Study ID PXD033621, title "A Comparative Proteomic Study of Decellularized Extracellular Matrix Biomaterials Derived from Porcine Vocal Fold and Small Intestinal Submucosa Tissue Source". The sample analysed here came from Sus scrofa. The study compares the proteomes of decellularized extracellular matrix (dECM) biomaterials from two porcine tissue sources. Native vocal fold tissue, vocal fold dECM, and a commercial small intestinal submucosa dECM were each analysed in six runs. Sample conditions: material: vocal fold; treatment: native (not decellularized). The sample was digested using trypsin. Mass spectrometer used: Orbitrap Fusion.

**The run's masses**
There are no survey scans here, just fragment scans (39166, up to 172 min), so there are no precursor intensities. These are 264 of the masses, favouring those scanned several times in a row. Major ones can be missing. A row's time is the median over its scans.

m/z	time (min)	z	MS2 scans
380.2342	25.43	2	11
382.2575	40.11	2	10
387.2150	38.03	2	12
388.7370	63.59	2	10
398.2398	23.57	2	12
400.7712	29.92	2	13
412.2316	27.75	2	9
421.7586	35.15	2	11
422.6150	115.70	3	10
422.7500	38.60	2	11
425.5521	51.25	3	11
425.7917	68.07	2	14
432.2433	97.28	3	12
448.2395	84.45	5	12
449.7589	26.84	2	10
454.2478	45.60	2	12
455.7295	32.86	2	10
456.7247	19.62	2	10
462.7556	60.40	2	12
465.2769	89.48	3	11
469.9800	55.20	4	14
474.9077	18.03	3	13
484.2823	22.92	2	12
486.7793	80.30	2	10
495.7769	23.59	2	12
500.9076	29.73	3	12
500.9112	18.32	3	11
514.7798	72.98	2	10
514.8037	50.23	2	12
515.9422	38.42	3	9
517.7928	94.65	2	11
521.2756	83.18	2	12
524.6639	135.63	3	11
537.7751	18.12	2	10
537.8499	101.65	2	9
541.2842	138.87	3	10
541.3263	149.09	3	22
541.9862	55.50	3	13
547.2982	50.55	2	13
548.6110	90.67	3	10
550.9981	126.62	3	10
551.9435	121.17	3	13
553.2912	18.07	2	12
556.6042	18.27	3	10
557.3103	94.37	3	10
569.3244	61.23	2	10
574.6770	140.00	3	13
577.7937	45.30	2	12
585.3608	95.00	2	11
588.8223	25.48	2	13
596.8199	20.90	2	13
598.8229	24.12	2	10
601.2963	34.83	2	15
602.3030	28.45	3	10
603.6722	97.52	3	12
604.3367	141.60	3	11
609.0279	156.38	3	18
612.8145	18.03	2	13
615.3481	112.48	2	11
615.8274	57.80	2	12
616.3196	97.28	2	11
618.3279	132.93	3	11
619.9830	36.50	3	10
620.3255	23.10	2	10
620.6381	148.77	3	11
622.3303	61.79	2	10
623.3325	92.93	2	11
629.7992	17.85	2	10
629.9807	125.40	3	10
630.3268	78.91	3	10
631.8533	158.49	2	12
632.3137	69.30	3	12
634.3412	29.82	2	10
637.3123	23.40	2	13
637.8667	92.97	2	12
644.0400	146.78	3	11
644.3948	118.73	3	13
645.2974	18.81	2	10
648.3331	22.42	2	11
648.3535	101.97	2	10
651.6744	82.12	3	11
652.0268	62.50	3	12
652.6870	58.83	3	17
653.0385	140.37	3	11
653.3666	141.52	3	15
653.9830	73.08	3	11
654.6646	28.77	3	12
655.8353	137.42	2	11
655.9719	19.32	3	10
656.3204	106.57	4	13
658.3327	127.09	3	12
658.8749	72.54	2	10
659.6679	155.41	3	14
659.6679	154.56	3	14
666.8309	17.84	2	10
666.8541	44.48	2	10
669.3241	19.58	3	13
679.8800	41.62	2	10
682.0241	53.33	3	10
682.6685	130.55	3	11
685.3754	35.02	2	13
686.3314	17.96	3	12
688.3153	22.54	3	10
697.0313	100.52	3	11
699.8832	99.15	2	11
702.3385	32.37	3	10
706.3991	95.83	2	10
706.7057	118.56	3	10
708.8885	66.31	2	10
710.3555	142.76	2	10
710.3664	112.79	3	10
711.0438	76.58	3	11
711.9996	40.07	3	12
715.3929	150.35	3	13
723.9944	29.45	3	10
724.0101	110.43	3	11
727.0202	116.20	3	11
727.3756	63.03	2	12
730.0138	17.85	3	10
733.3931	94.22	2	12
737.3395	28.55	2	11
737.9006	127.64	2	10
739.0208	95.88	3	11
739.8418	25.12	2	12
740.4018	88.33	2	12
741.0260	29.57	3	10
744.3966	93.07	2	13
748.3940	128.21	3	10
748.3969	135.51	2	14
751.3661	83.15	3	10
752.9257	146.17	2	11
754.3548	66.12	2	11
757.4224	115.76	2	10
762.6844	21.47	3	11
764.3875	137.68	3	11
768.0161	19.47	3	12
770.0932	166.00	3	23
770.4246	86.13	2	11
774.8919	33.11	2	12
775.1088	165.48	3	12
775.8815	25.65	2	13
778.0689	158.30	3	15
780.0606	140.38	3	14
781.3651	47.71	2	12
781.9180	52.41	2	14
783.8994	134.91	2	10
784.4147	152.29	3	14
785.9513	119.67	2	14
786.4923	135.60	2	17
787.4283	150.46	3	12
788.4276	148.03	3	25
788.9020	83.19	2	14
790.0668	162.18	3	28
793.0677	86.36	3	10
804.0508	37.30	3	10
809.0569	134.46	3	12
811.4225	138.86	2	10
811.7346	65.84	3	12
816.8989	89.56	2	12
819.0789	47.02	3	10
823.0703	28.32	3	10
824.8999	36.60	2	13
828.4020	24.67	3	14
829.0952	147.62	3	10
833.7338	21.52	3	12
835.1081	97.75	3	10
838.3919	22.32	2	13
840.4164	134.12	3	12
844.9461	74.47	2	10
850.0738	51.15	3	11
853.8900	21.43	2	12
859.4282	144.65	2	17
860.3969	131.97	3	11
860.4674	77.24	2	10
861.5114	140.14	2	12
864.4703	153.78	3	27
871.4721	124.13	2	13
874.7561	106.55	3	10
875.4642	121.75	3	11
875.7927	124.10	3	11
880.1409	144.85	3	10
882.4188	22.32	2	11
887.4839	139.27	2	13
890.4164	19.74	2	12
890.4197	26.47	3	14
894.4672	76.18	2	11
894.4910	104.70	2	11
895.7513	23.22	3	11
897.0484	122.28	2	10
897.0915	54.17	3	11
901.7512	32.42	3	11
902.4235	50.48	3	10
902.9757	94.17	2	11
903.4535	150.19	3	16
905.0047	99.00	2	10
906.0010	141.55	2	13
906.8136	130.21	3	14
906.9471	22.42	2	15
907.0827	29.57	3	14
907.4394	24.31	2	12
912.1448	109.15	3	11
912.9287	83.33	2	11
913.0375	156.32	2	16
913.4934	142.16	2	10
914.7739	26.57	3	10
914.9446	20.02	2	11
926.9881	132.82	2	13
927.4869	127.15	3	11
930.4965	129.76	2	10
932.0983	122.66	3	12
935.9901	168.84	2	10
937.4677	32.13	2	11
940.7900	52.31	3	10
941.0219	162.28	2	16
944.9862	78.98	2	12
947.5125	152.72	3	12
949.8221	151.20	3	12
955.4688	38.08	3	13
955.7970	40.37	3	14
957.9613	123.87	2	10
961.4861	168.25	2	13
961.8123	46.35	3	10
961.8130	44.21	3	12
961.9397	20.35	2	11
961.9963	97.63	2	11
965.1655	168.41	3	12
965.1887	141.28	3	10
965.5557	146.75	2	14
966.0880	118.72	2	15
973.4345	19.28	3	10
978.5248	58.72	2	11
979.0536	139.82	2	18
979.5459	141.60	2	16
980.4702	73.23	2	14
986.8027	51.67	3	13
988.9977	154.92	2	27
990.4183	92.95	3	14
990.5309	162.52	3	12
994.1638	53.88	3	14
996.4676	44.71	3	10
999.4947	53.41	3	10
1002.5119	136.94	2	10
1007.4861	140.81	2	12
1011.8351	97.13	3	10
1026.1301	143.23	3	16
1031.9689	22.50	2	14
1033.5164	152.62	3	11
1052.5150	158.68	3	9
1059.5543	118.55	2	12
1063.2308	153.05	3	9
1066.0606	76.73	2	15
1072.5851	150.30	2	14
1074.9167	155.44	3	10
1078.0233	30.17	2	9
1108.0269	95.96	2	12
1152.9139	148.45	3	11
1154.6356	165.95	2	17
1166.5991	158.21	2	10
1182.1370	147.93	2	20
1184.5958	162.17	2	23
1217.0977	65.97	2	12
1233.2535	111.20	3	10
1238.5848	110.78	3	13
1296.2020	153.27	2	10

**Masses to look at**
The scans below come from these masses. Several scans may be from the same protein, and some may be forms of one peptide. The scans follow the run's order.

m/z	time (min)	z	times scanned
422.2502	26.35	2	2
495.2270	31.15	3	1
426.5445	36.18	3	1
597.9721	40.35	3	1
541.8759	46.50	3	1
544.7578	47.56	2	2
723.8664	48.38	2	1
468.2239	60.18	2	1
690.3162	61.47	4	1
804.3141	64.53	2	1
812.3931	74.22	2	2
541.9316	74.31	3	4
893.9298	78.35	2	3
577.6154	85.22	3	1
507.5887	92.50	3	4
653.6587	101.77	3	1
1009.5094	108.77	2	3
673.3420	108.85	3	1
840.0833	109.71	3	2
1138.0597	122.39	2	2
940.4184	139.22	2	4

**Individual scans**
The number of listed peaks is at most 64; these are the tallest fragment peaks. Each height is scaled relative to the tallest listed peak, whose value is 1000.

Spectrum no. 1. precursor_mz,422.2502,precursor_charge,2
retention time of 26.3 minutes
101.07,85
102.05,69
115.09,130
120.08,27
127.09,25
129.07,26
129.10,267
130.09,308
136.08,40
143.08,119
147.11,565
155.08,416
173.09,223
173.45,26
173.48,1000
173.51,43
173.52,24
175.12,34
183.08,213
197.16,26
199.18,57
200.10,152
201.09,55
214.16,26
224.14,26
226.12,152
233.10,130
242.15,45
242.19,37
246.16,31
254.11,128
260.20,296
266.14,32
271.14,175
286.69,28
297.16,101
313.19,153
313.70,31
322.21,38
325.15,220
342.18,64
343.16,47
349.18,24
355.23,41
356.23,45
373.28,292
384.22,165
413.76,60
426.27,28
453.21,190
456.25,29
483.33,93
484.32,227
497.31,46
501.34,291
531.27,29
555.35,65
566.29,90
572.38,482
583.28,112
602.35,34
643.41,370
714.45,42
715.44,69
Call: EAAAQLIK
ID confidence: high, 99%
Other contenders: n/a
Source protein: Inter-alpha-trypsin inhibitor heavy chain H1 (ITIH1, Q29052)
Matched peaks: immonium Q = 101.07; a1 = 102.05; int(AA-28) = 115.09; y1-18 = 129.10; y1-17 = 130.09; int(AA) = 143.08; y1 = 147.11; a2 = 173.09; b2-18 = 183.08; int(AQ) = 200.10; b2 = 201.09; int(QL-28) = 214.16; int(QL) = 242.15; y2-18 = 242.19; b3-18 = 254.11; y2 = 260.20; int(AAQ) = 271.14; y5^2 = 286.69; int(AQL) = 313.19; y6-17^2 = 313.70; y6^2 = 322.21; b4-18 = 325.15; int(AAAQ) = 342.18; b4 = 343.16; int(QLI) = 355.23; y3 = 373.28; int(AAQL) = 384.22; int(AQLI) = 426.27; b5-18 = 453.21; y4-18 = 483.33; y4-17 = 484.32; y4 = 501.34; y5-17 = 555.35; b6-18 = 566.29; y5 = 572.38; y6 = 643.41; y7 = 714.45

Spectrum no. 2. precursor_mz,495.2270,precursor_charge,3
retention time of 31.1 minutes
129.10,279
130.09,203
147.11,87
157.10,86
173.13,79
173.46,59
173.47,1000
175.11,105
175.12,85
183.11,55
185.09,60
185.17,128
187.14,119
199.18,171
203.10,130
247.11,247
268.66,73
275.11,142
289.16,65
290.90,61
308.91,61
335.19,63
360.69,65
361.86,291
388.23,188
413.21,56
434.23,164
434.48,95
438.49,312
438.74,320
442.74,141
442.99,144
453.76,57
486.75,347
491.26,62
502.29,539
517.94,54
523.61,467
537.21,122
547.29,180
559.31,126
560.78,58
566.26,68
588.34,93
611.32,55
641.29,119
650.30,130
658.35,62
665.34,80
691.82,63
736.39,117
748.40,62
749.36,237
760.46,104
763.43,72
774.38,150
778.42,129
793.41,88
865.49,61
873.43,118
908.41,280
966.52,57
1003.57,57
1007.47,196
Call: TTC[+58.0055]LVDEEEMKK
ID confidence: fairly high, 90%
Other contenders: n/a
Source protein: Inter-alpha-trypsin inhibitor heavy chain H1 (ITIH1, Q29052)
Matched peaks: y1-18 = 129.10; y1-17 = 130.09; y1 = 147.11; a2 = 175.11; b2-18 = 185.09; b2 = 203.10; y9^2 = 560.78; y10^2 = 641.29; y11^2 = 691.82; y7 = 908.41; y8 = 1007.47

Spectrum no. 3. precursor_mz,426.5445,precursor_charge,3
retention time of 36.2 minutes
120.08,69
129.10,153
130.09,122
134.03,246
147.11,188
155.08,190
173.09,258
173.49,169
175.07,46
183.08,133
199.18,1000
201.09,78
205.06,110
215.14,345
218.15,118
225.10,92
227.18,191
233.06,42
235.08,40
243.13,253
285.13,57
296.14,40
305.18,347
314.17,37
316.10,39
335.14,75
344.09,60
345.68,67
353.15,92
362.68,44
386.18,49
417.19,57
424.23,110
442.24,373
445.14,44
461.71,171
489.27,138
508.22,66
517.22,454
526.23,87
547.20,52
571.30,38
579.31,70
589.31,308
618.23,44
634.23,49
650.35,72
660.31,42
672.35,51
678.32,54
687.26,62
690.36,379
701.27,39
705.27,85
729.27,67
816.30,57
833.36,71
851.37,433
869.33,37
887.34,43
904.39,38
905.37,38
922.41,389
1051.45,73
Call: LLEAC[+58.0055]TFHSAK
ID confidence: high, 99%
Other contenders: n/a
Source protein: Serotransferrin (TF, P09571)
Matched peaks: immonium F = 120.08; y1-18 = 129.10; y1-17 = 130.09; y1 = 147.11; int(EA-28) = 173.09; int(EA-18) = 183.08; a2 = 199.18; int(EA) = 201.09; int(AC[+58.0055]-28) = 205.06; int(LE-28) = 215.14; y2 = 218.15; int(HS) = 225.10; b2 = 227.18; int(AC[+58.0055]) = 233.06; int(LE) = 243.13; int(FH) = 285.13; int(HSA) = 296.14; y3 = 305.18; int(LEA) = 314.17; y6^2 = 345.68; int(TFH) = 386.18; y7-18^2 = 417.19; y4-18 = 424.23; y4 = 442.24; y8^2 = 461.71; y9-18^2 = 517.22; y9^2 = 526.23; int(C[+58.0055]TFH) = 547.20; y5-18 = 571.30; y5 = 589.31; y6-18 = 672.35; y6 = 690.36; y7-18 = 833.36; y7 = 851.37; y8-18 = 904.39; y8 = 922.41; y9 = 1051.45

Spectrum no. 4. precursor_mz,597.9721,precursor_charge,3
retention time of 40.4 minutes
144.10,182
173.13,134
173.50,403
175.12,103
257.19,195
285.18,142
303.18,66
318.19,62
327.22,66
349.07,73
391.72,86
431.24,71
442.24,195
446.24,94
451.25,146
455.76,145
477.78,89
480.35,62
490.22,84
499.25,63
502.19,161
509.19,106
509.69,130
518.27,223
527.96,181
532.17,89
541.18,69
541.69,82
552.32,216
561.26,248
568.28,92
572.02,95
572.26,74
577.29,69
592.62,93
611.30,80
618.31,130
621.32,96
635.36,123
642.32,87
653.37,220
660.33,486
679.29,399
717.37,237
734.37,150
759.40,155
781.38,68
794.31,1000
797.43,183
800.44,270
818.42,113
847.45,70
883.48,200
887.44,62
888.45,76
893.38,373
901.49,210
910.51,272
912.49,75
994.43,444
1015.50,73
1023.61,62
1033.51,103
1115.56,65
Call: FAHYVVTSQVVN[+0.9840]NANK
ID confidence: fairly high, 90%
Other contenders: n/a
Source protein: a variant or close relative of Inter-alpha-trypsin inhibitor heavy chain H1 (ITIH1, Q29052)
Matched peaks: y4 = 446.24; y5 = 561.26; b5 = 618.31; y6 = 660.33; b6 = 717.37; y7 = 759.40; b7 = 818.42; y8 = 887.44; b9-18 = 1015.50; b9 = 1033.51; b10-17 = 1115.56

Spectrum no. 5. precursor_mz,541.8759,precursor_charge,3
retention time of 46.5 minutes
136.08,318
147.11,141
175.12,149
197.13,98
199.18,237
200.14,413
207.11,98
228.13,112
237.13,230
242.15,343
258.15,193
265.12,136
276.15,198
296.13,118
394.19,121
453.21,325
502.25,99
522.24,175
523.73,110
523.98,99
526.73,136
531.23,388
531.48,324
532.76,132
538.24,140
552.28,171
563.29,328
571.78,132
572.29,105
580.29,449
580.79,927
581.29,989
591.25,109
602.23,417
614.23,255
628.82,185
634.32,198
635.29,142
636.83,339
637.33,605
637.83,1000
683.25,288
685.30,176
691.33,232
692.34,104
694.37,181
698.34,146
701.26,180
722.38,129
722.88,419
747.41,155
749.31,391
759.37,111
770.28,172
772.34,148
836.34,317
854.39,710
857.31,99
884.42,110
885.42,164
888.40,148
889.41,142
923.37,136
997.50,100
Call: HVTDC[+58.0055]SSSFC[+58.0055]M[+15.9949]FK
ID confidence: high, 99%
Other contenders: n/a
Source protein: Serotransferrin (TF, P09571)
Matched peaks: y1 = 147.11; b2 = 237.13; b4 = 453.21; y4-64 = 538.24; y4 = 602.23; b5 = 614.23; b6-18 = 683.25; y5-64 = 685.30; b6 = 701.26; y5 = 749.31; b7-18 = 770.28; y6-64 = 772.34; y6 = 836.34; b8-18 = 857.31; y7 = 923.37

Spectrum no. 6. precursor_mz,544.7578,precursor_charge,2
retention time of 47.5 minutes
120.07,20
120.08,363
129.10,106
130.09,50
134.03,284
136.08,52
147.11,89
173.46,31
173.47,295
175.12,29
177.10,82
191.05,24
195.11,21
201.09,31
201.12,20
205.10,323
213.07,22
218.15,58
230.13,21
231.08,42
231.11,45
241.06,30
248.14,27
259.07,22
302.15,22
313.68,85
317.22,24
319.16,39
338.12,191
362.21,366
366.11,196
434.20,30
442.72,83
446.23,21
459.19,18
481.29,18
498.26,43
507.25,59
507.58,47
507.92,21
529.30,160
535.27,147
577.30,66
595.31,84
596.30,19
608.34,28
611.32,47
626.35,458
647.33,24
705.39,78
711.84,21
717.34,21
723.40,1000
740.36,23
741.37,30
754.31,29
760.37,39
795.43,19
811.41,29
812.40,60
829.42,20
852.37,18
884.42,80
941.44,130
Call: FGC[+58.0055]PPPLGDK
ID confidence: high, 99%
Other contenders: n/a
Source protein: Histidine-rich glycoprotein (A0A8D1ISJ5)
Matched peaks: immonium F = 120.08; y1-18 = 129.10; y1-17 = 130.09; y1 = 147.11; a2 = 177.10; int(PP) = 195.11; b2 = 205.10; int(C[+58.0055]P-28) = 231.08; int(C[+58.0055]P) = 259.07; y6^2 = 313.68; y3 = 319.16; a3 = 338.12; y7^2 = 362.21; b3 = 366.11; y8-17^2 = 434.20; y8^2 = 442.72; y5 = 529.30; int(PPPLGD) = 577.30; y6-18 = 608.34; y6 = 626.35; y7-18 = 705.39; y7 = 723.40; y8 = 884.42; y9 = 941.44

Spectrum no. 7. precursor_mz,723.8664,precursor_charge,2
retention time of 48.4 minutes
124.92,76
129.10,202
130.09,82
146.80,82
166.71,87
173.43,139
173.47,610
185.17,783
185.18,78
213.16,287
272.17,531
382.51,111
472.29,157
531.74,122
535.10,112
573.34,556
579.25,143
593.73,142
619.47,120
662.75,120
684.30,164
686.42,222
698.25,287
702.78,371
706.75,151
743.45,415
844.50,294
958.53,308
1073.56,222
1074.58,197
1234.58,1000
Call: IVC[+58.0055]DNTGITTVPR
ID confidence: high, 99%
Other contenders: n/a
Source protein: Lactoperoxidase (A0A8D0TYJ4)
Matched peaks: a2 = 185.17; b2 = 213.16; y2 = 272.17; y4 = 472.29; y5 = 573.34; y6 = 686.42; y7 = 743.45; y8 = 844.50; y9 = 958.53; y10 = 1073.56; y11 = 1234.58

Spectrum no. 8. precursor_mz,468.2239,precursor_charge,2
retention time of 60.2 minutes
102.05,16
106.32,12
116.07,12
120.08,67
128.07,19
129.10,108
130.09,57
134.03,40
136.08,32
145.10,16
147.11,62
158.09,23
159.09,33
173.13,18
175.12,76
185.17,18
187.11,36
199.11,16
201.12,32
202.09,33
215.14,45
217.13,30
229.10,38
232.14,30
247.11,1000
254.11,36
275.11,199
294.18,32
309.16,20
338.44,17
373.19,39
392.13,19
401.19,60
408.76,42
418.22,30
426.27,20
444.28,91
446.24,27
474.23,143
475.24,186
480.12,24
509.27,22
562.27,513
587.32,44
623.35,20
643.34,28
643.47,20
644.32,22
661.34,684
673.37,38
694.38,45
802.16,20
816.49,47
Call: C[+58.0055]IVSGWGR
ID confidence: fairly high, 95%
Other contenders: n/a
Source protein: Complement factor I (A0A4X1UZG4)
Matched peaks: a1 = 134.03; y1-17 = 158.09; immonium W = 159.09; y1 = 175.12; int(VS) = 187.11; y2 = 232.14; a2 = 247.11; b2 = 275.11; y3 = 418.22; y4 = 475.24; y5 = 562.27; y6 = 661.34

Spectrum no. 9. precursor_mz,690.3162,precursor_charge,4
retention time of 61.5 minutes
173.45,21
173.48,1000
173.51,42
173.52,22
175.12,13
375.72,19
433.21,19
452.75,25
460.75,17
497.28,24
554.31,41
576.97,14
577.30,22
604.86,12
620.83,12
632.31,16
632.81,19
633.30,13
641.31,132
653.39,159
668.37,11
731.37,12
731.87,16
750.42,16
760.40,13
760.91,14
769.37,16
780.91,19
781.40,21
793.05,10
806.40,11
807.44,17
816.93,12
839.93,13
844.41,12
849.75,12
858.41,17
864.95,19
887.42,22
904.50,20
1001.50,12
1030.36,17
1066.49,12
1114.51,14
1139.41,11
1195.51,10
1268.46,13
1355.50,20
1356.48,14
Call: K[+58.0055]HWDDC[+58.0055]EPAVSTRPSDIVIGQC[+58.0055]K
ID confidence: very low, 35%
Other contenders: n/a
Source protein: Histidine-rich glycoprotein (A0A8D1ISJ5), if the peptide is right
Matched peaks: y16^3 = 576.97; y16^3+i = 577.30; y13^2 = 731.37; y13^2+i = 731.87; y14^2 = 780.91; y14^2+i = 781.40; y16^2 = 864.95; b7 = 1030.36

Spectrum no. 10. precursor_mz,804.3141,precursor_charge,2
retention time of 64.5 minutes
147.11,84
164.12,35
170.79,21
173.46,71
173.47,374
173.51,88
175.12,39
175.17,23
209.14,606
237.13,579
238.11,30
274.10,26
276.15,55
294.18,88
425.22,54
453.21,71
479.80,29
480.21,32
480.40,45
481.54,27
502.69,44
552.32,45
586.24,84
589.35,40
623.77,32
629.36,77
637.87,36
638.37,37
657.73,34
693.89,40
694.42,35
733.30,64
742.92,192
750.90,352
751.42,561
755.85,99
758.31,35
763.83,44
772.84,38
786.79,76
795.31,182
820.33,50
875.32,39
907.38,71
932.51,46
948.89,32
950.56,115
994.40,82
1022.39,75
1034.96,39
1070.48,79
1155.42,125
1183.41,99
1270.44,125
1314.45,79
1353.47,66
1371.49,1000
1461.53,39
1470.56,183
Relative to scan 5, the neutral mass is about 15.99 Da lighter. The peaks in common include that scan's b2, b4 and y1. Shifted by that mass: scan 5's y4 to 586.24, y5 to 733.30, y6 to 820.33, y7 to 907.38.
Call: HVTDC[+58.0055]SSSFC[+58.0055]MFK
ID confidence: high, 99%
Other contenders: n/a
Source protein: Serotransferrin (TF, P09571)
Matched peaks: y1 = 147.11; a2 = 209.14; b2 = 237.13; y2 = 294.18; y3 = 425.22; b4 = 453.21; b9-18^2 = 502.69; y4 = 586.24; b11^2 = 657.73; y5 = 733.30; prec-18^2 = 795.31; y6 = 820.33; b8 = 875.32; y7 = 907.38; y8 = 994.40; b9 = 1022.39; y9 = 1155.42; b10 = 1183.41; y10 = 1270.44; b11 = 1314.45; y11-18 = 1353.47; y11 = 1371.49; b12 = 1461.53; y12 = 1470.56

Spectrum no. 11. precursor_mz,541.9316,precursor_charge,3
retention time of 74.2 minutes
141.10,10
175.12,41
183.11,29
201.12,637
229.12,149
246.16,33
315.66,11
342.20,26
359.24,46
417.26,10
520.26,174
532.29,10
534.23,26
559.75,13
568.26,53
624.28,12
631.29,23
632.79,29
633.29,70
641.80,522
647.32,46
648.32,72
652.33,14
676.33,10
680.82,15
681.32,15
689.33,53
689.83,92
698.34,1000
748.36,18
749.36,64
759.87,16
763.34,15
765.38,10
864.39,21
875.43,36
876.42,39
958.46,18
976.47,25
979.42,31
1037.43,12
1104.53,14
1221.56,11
Call: DLLFRDDTQC[+58.0055]LAR
ID confidence: high, 99%
Other contenders: n/a
Source protein: Serotransferrin (TF, P09571)
Matched peaks: y1 = 175.12; a2 = 201.12; b2 = 229.12; y2 = 246.16; b3 = 342.20; y3 = 359.24; int(LFR) = 417.26; y4 = 520.26; int(LFRD) = 532.29; int(FRDD) = 534.23; y9-17^2 = 559.75; y9^2 = 568.26; y5-17 = 631.29; y10-18^2 = 632.79; y10^2 = 641.80; y5 = 648.32; b11-18^2 = 680.82; b11-18^2+i = 681.32; y11-18^2 = 689.33; y11^2 = 698.34; y6 = 749.36; y7 = 864.39; b7 = 875.43; b7+i = 876.42; b8-18 = 958.46; b8 = 976.47; y8 = 979.42; b9 = 1104.53

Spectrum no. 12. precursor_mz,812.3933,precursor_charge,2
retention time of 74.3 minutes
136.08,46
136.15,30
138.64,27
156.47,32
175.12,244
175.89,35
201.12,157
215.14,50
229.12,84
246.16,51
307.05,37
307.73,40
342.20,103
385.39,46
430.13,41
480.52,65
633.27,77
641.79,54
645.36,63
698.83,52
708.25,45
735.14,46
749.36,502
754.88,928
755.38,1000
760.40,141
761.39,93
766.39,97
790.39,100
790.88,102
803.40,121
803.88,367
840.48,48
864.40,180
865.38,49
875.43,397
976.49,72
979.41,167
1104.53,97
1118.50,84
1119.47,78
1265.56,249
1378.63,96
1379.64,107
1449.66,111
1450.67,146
Same neutral mass as scan 11, at another charge and at about the same time. The peaks in common include that scan's b7, b9, y1, y2, y6, y7, y8 and y10^2.
Call: DLLFRDDTQC[+58.0055]LAR
ID confidence: high, 99%
Other contenders: n/a
Source protein: Serotransferrin (TF, P09571)
Matched peaks: y1 = 175.12; a2 = 201.12; b2 = 229.12; y2 = 246.16; b3 = 342.20; b10^2 = 633.27; y10^2 = 641.79; b5 = 645.36; y6 = 749.36; y12^2 = 754.88; y12^2+i = 755.38; b6 = 760.40; prec-18^2 = 803.40; prec-17^2 = 803.88; y7 = 864.40; b7 = 875.43; y8 = 979.41; b9 = 1104.53; y9-17 = 1118.50; b10 = 1265.56; b11 = 1378.63; b11+i = 1379.64; b12 = 1449.66; b12+i = 1450.67

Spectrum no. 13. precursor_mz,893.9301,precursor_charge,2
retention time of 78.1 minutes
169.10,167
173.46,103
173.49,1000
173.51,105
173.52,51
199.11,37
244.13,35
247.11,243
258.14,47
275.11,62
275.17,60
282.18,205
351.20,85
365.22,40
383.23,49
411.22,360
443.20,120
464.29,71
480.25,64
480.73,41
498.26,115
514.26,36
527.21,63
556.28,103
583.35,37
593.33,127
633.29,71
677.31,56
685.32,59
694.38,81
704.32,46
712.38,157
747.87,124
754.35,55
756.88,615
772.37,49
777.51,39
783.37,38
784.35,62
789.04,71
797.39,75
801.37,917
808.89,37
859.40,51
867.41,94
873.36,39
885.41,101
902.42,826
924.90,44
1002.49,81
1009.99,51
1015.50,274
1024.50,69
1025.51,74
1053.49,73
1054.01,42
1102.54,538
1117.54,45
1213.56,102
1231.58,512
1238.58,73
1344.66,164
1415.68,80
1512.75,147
Call: C[+58.0055]IPALESITPANEDQK
ID confidence: high, 99%
Other contenders: n/a
Source protein: 60 kDa heat shock protein, mitochondrial (F1SMZ7)
Matched peaks: int(PA) = 169.10; int(TP) = 199.11; a2 = 247.11; y2-17 = 258.14; b2 = 275.11; y2 = 275.17; int(IPA) = 282.18; int(PALE) = 411.22; b4 = 443.20; int(PALES) = 498.26; int(PANED) = 527.21; b5 = 556.28; y5 = 633.29; b6 = 685.32; y6 = 704.32; y14-18^2 = 747.87; b7-18 = 754.35; y14^2 = 756.88; y7-18 = 783.37; y7-17 = 784.35; y7 = 801.37; prec-17^2 = 885.41; y8 = 902.42; y9 = 1015.50; y10 = 1102.54; y11-18 = 1213.56; y11 = 1231.58; y12 = 1344.66; y14 = 1512.75

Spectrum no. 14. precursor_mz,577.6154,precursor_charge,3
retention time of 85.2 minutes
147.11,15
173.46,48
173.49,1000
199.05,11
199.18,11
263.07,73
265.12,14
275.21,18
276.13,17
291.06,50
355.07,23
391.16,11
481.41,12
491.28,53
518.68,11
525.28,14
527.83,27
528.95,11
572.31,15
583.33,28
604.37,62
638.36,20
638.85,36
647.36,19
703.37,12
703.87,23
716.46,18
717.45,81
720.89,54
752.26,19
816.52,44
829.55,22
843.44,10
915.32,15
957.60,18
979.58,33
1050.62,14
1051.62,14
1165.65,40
Call: C[+58.0055]EFQDAYVLLSEKK
ID confidence: high, 99%
Other contenders: n/a
Source protein: 60 kDa heat shock protein, mitochondrial (F1SMZ7)
Matched peaks: y1 = 147.11; a2 = 263.07; y2 = 275.21; b2 = 291.06; int(FQD) = 391.16; y4 = 491.28; y10^2 = 583.33; y5 = 604.37; y11-18^2 = 638.36; y11-17^2 = 638.85; y11^2 = 647.36; y6 = 717.45; y12^2 = 720.89; b6 = 752.26; y7 = 816.52; b7 = 915.32; y8 = 979.58; y9 = 1050.62; y9+i = 1051.62; y10 = 1165.65

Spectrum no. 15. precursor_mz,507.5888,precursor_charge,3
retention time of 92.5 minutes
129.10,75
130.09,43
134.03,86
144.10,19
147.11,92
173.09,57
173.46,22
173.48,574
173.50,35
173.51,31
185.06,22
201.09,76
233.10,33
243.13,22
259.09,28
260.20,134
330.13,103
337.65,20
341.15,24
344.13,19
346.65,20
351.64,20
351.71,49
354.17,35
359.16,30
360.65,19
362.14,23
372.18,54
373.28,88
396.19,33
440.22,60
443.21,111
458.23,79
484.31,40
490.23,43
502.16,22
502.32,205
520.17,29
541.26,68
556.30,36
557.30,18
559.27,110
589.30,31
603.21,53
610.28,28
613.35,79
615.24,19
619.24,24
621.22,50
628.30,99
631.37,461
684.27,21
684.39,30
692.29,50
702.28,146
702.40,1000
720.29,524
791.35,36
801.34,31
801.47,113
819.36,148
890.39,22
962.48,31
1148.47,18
Call: DDKVTC[+58.0055]VAEELLK
ID confidence: high, 99%
Other contenders: n/a
Source protein: Serotransferrin (TF, P09571)
Matched peaks: y1-18 = 129.10; y1-17 = 130.09; y1 = 147.11; int(AE-28) = 173.09; int(AE) = 201.09; int(EL) = 243.13; int(EE) = 259.09; y2 = 260.20; int(AEE) = 330.13; b3-18 = 341.15; int(VTC[+58.0055]-18) = 344.13; b6-18^2 = 351.64; y6^2 = 351.71; int(EEL-18) = 354.17; b3 = 359.16; b6^2 = 360.65; int(VTC[+58.0055]) = 362.14; int(EEL) = 372.18; y3 = 373.28; b4-18 = 440.22; int(AEEL) = 443.21; b4 = 458.23; y4-18 = 484.31; int(KVTC[+58.0055]) = 490.23; y4 = 502.32; b5-18 = 541.26; b5 = 559.27; y5-18 = 613.35; y5 = 631.37; y6-18 = 684.39; a6 = 692.29; b6-18 = 702.28; y6 = 702.40; b6 = 720.29; y7 = 801.47; b7 = 819.36; b8 = 890.39; y8 = 962.48; b10 = 1148.47

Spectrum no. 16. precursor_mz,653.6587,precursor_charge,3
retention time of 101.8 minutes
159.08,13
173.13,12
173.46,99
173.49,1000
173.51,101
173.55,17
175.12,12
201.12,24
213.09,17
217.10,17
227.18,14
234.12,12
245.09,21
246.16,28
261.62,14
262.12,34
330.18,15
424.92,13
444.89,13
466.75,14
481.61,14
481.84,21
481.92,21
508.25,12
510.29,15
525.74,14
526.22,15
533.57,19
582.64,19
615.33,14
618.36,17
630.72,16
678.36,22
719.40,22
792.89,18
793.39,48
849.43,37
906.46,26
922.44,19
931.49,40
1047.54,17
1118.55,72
Call: FNLDLTHPVEDGIFDAR
ID confidence: high, 99%
Other contenders: n/a
Source protein: 60S ribosomal protein L22-like 1 (A0A8D1BXZ5)
Matched peaks: y1 = 175.12; a2 = 234.12; b2-17 = 245.09; y2 = 246.16; b2 = 262.12; y4 = 508.25; y6 = 678.36; y14^2 = 792.89; y7 = 793.39; y15^2 = 849.43; y16^2 = 906.46; y8 = 922.44; y10 = 1118.55

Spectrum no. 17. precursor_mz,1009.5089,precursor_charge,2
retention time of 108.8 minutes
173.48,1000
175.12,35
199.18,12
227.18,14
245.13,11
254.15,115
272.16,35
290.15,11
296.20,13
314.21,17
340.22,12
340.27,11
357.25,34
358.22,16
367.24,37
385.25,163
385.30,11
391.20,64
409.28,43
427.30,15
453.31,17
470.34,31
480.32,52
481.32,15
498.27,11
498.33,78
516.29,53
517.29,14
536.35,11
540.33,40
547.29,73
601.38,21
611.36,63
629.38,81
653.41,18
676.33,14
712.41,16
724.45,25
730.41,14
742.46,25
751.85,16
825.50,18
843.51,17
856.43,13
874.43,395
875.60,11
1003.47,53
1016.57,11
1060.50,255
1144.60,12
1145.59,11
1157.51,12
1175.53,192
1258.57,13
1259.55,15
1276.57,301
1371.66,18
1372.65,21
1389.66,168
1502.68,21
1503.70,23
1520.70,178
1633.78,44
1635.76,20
Call: ASILIMLTDGEPTEGVTDR
ID confidence: high, 99%
Other contenders: n/a
Source protein: Inter-alpha-trypsin inhibitor heavy chain H1 (ITIH1, Q29052)
Matched peaks: y1 = 175.12; int(IL-28) = 199.18; int(IL) = 227.18; int(IM) = 245.13; b3-18 = 254.15; b3 = 272.16; y2 = 290.15; int(SIL-18) = 296.20; int(SIL) = 314.21; a4 = 357.25; int(LIM) = 358.22; b4-18 = 367.24; b4 = 385.25; y3 = 391.20; int(SILI) = 427.30; a5 = 470.34; b5-18 = 480.32; b5 = 498.33; y5 = 547.29; a6 = 601.38; b6-18 = 611.36; b6 = 629.38; y6 = 676.33; b7-18 = 724.45; b7 = 742.46; y14-18^2 = 751.85; b8-18 = 825.50; b8 = 843.51; y8-18 = 856.43; y8 = 874.43; y9 = 1003.47; y10 = 1060.50; b11 = 1144.60; y11-18 = 1157.51; y11 = 1175.53; y12-18 = 1258.57; y12-17 = 1259.55; y12 = 1276.57; y13-18 = 1371.66; y13-18+i = 1372.65; y13 = 1389.66; y14-18 = 1502.68; y14-18+i = 1503.70; y14 = 1520.70; y15 = 1633.78

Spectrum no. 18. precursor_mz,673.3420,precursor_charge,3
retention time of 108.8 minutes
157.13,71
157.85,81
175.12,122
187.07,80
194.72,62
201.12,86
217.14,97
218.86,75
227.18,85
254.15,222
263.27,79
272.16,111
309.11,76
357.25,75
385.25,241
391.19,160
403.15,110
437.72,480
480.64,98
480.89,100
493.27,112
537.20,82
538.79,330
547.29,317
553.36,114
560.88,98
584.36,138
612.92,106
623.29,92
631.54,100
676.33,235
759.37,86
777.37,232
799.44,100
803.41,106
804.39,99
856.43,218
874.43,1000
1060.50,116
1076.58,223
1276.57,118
Same neutral mass as scan 17, at another charge and at about the same time. Shared peaks include scan 17's b4, y1, y3, y5, y6, y8, y10 and y12.
Call: ASILIMLTDGEPTEGVTDR
ID confidence: high, 99%
Other contenders: n/a
Source protein: Inter-alpha-trypsin inhibitor heavy chain H1 (ITIH1, Q29052)
Matched peaks: y1 = 175.12; int(GE) = 187.07; int(SI) = 201.12; int(IL) = 227.18; b3-18 = 254.15; b3 = 272.16; a4 = 357.25; b4 = 385.25; y3 = 391.19; y8^2 = 437.72; y5 = 547.29; y6 = 676.33; y7-18 = 759.37; y7 = 777.37; y8-18 = 856.43; y8 = 874.43; y10 = 1060.50; y12 = 1276.57

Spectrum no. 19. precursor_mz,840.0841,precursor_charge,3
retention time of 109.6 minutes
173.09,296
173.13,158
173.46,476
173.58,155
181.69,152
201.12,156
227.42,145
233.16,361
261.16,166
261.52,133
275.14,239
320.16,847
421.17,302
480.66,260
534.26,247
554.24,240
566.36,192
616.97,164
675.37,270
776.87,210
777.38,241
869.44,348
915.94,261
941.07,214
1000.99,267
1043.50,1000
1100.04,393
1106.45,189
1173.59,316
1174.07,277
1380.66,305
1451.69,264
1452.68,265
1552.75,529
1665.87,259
Call: TAFISDFAITADENTFVGDIKDK
ID confidence: fairly high, 90%
Other contenders: n/a
Source protein: Inter-alpha-trypsin inhibitor heavy chain H1 (ITIH1, Q29052)
Matched peaks: b2 = 173.09; int(IS-28) = 173.13; int(IS) = 201.12; int(FI-28) = 233.16; int(FI) = 261.16; b3 = 320.16; int(SDFA) = 421.17; y6 = 675.37; y14^2 = 776.87; y14^2+i = 777.38; y19^2 = 1043.50; y20^2 = 1100.04; y21^2 = 1173.59; y12 = 1380.66; y13 = 1451.69; y13+i = 1452.68; y14 = 1552.75; y15 = 1665.87

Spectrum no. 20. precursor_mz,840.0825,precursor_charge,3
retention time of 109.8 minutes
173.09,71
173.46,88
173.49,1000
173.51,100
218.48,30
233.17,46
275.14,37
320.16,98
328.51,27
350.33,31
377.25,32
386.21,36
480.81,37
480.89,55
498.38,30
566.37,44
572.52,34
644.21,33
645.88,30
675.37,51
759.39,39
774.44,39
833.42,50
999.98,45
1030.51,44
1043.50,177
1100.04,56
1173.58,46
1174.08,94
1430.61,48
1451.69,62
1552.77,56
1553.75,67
The same precursor as scan 19 and at about the same time. Shared peaks include that scan's b2, b3, y6, y13, y14, y19^2, y20^2 and y21^2.
Call: TAFISDFAITADENTFVGDIKDK
ID confidence: fairly high, 90%
Other contenders: n/a
Source protein: Inter-alpha-trypsin inhibitor heavy chain H1 (ITIH1, Q29052)
Matched peaks: b2 = 173.09; b3 = 320.16; y6 = 675.37; y7 = 774.44; y15^2 = 833.42; y18^2 = 999.98; y19^2 = 1043.50; y20^2 = 1100.04; y21^2 = 1173.58; y21^2+i = 1174.08; y13 = 1451.69; y14 = 1552.77

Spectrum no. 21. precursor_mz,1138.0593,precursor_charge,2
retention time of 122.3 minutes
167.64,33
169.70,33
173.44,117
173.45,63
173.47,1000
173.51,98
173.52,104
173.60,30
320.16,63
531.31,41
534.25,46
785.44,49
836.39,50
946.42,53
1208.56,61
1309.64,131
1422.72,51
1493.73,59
Against scan 20, the neutral mass is about 243.12 Da lighter. Shared peaks include scan 20's b3. Moved by the same mass: that scan's y7 to 531.31 (y5 here), y14 to 1309.64 (y12 here).
Call: TAFISDFAITADENTFVGDIK
ID confidence: fairly high, 90%
Other contenders: n/a
Source protein: Inter-alpha-trypsin inhibitor heavy chain H1 (ITIH1, Q29052)
Matched peaks: b3 = 320.16; y5 = 531.31; y12 = 1309.64; y13 = 1422.72

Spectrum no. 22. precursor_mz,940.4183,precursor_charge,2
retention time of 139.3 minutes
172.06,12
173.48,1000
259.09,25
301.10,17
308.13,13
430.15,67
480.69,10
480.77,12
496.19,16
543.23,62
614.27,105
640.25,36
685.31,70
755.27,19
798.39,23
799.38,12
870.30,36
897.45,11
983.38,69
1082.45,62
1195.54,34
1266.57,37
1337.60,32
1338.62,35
Call: unknown

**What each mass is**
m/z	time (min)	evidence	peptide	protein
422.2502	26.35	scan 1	EAAAQLIK	ITIH1
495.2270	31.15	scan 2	TTC[+58.0055]LVDEEEMKK	ITIH1
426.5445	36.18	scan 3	LLEAC[+58.0055]TFHSAK	TF
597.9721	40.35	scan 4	FAHYVVTSQVVN[+0.9840]NANK	a variant or close relative of ITIH1
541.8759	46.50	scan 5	HVTDC[+58.0055]SSSFC[+58.0055]M[+15.9949]FK	TF
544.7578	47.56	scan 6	FGC[+58.0055]PPPLGDK	Histidine-rich glycoprotein (A0A8D1ISJ5)
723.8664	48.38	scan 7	IVC[+58.0055]DNTGITTVPR	Lactoperoxidase (A0A8D0TYJ4)
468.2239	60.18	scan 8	C[+58.0055]IVSGWGR	Complement factor I (A0A4X1UZG4)
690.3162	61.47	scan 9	K[+58.0055]HWDDC[+58.0055]EPAVSTRPSDIVIGQC[+58.0055]K (only a guess)	Histidine-rich glycoprotein (A0A8D1ISJ5), if the peptide is right
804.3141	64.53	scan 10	HVTDC[+58.0055]SSSFC[+58.0055]MFK	TF
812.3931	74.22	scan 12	DLLFRDDTQC[+58.0055]LAR	TF
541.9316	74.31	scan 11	DLLFRDDTQC[+58.0055]LAR	TF
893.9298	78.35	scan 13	C[+58.0055]IPALESITPANEDQK	60 kDa heat shock protein, mitochondrial (F1SMZ7)
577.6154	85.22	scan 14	C[+58.0055]EFQDAYVLLSEKK	60 kDa heat shock protein, mitochondrial (F1SMZ7)
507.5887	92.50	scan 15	DDKVTC[+58.0055]VAEELLK	TF
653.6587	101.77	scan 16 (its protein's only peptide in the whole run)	FNLDLTHPVEDGIFDAR	60S ribosomal protein L22-like 1 (A0A8D1BXZ5) (rests on one peptide)
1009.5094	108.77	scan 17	ASILIMLTDGEPTEGVTDR	ITIH1
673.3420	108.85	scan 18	ASILIMLTDGEPTEGVTDR	ITIH1
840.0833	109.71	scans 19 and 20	TAFISDFAITADENTFVGDIKDK	ITIH1
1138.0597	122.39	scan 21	TAFISDFAITADENTFVGDIK	ITIH1
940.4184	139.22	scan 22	unknown	-

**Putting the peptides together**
- Scans 1, 2, 4, 17, 18, 19, 20 and 21: 6 peptides of Inter-alpha-trypsin inhibitor heavy chain H1 (ITIH1, Q29052) or of its close relatives.
- Scans 3, 5, 10, 11, 12 and 15: 4 peptides of Serotransferrin (TF, P09571). These scans cover residues 600-612, 620-632, 637-649 and 678-688 of its 696 residues.
- Scans 13 and 14: 2 peptides of 60 kDa heat shock protein, mitochondrial (F1SMZ7). These scans cover residues 237-250 and 447-462 of its 573 residues.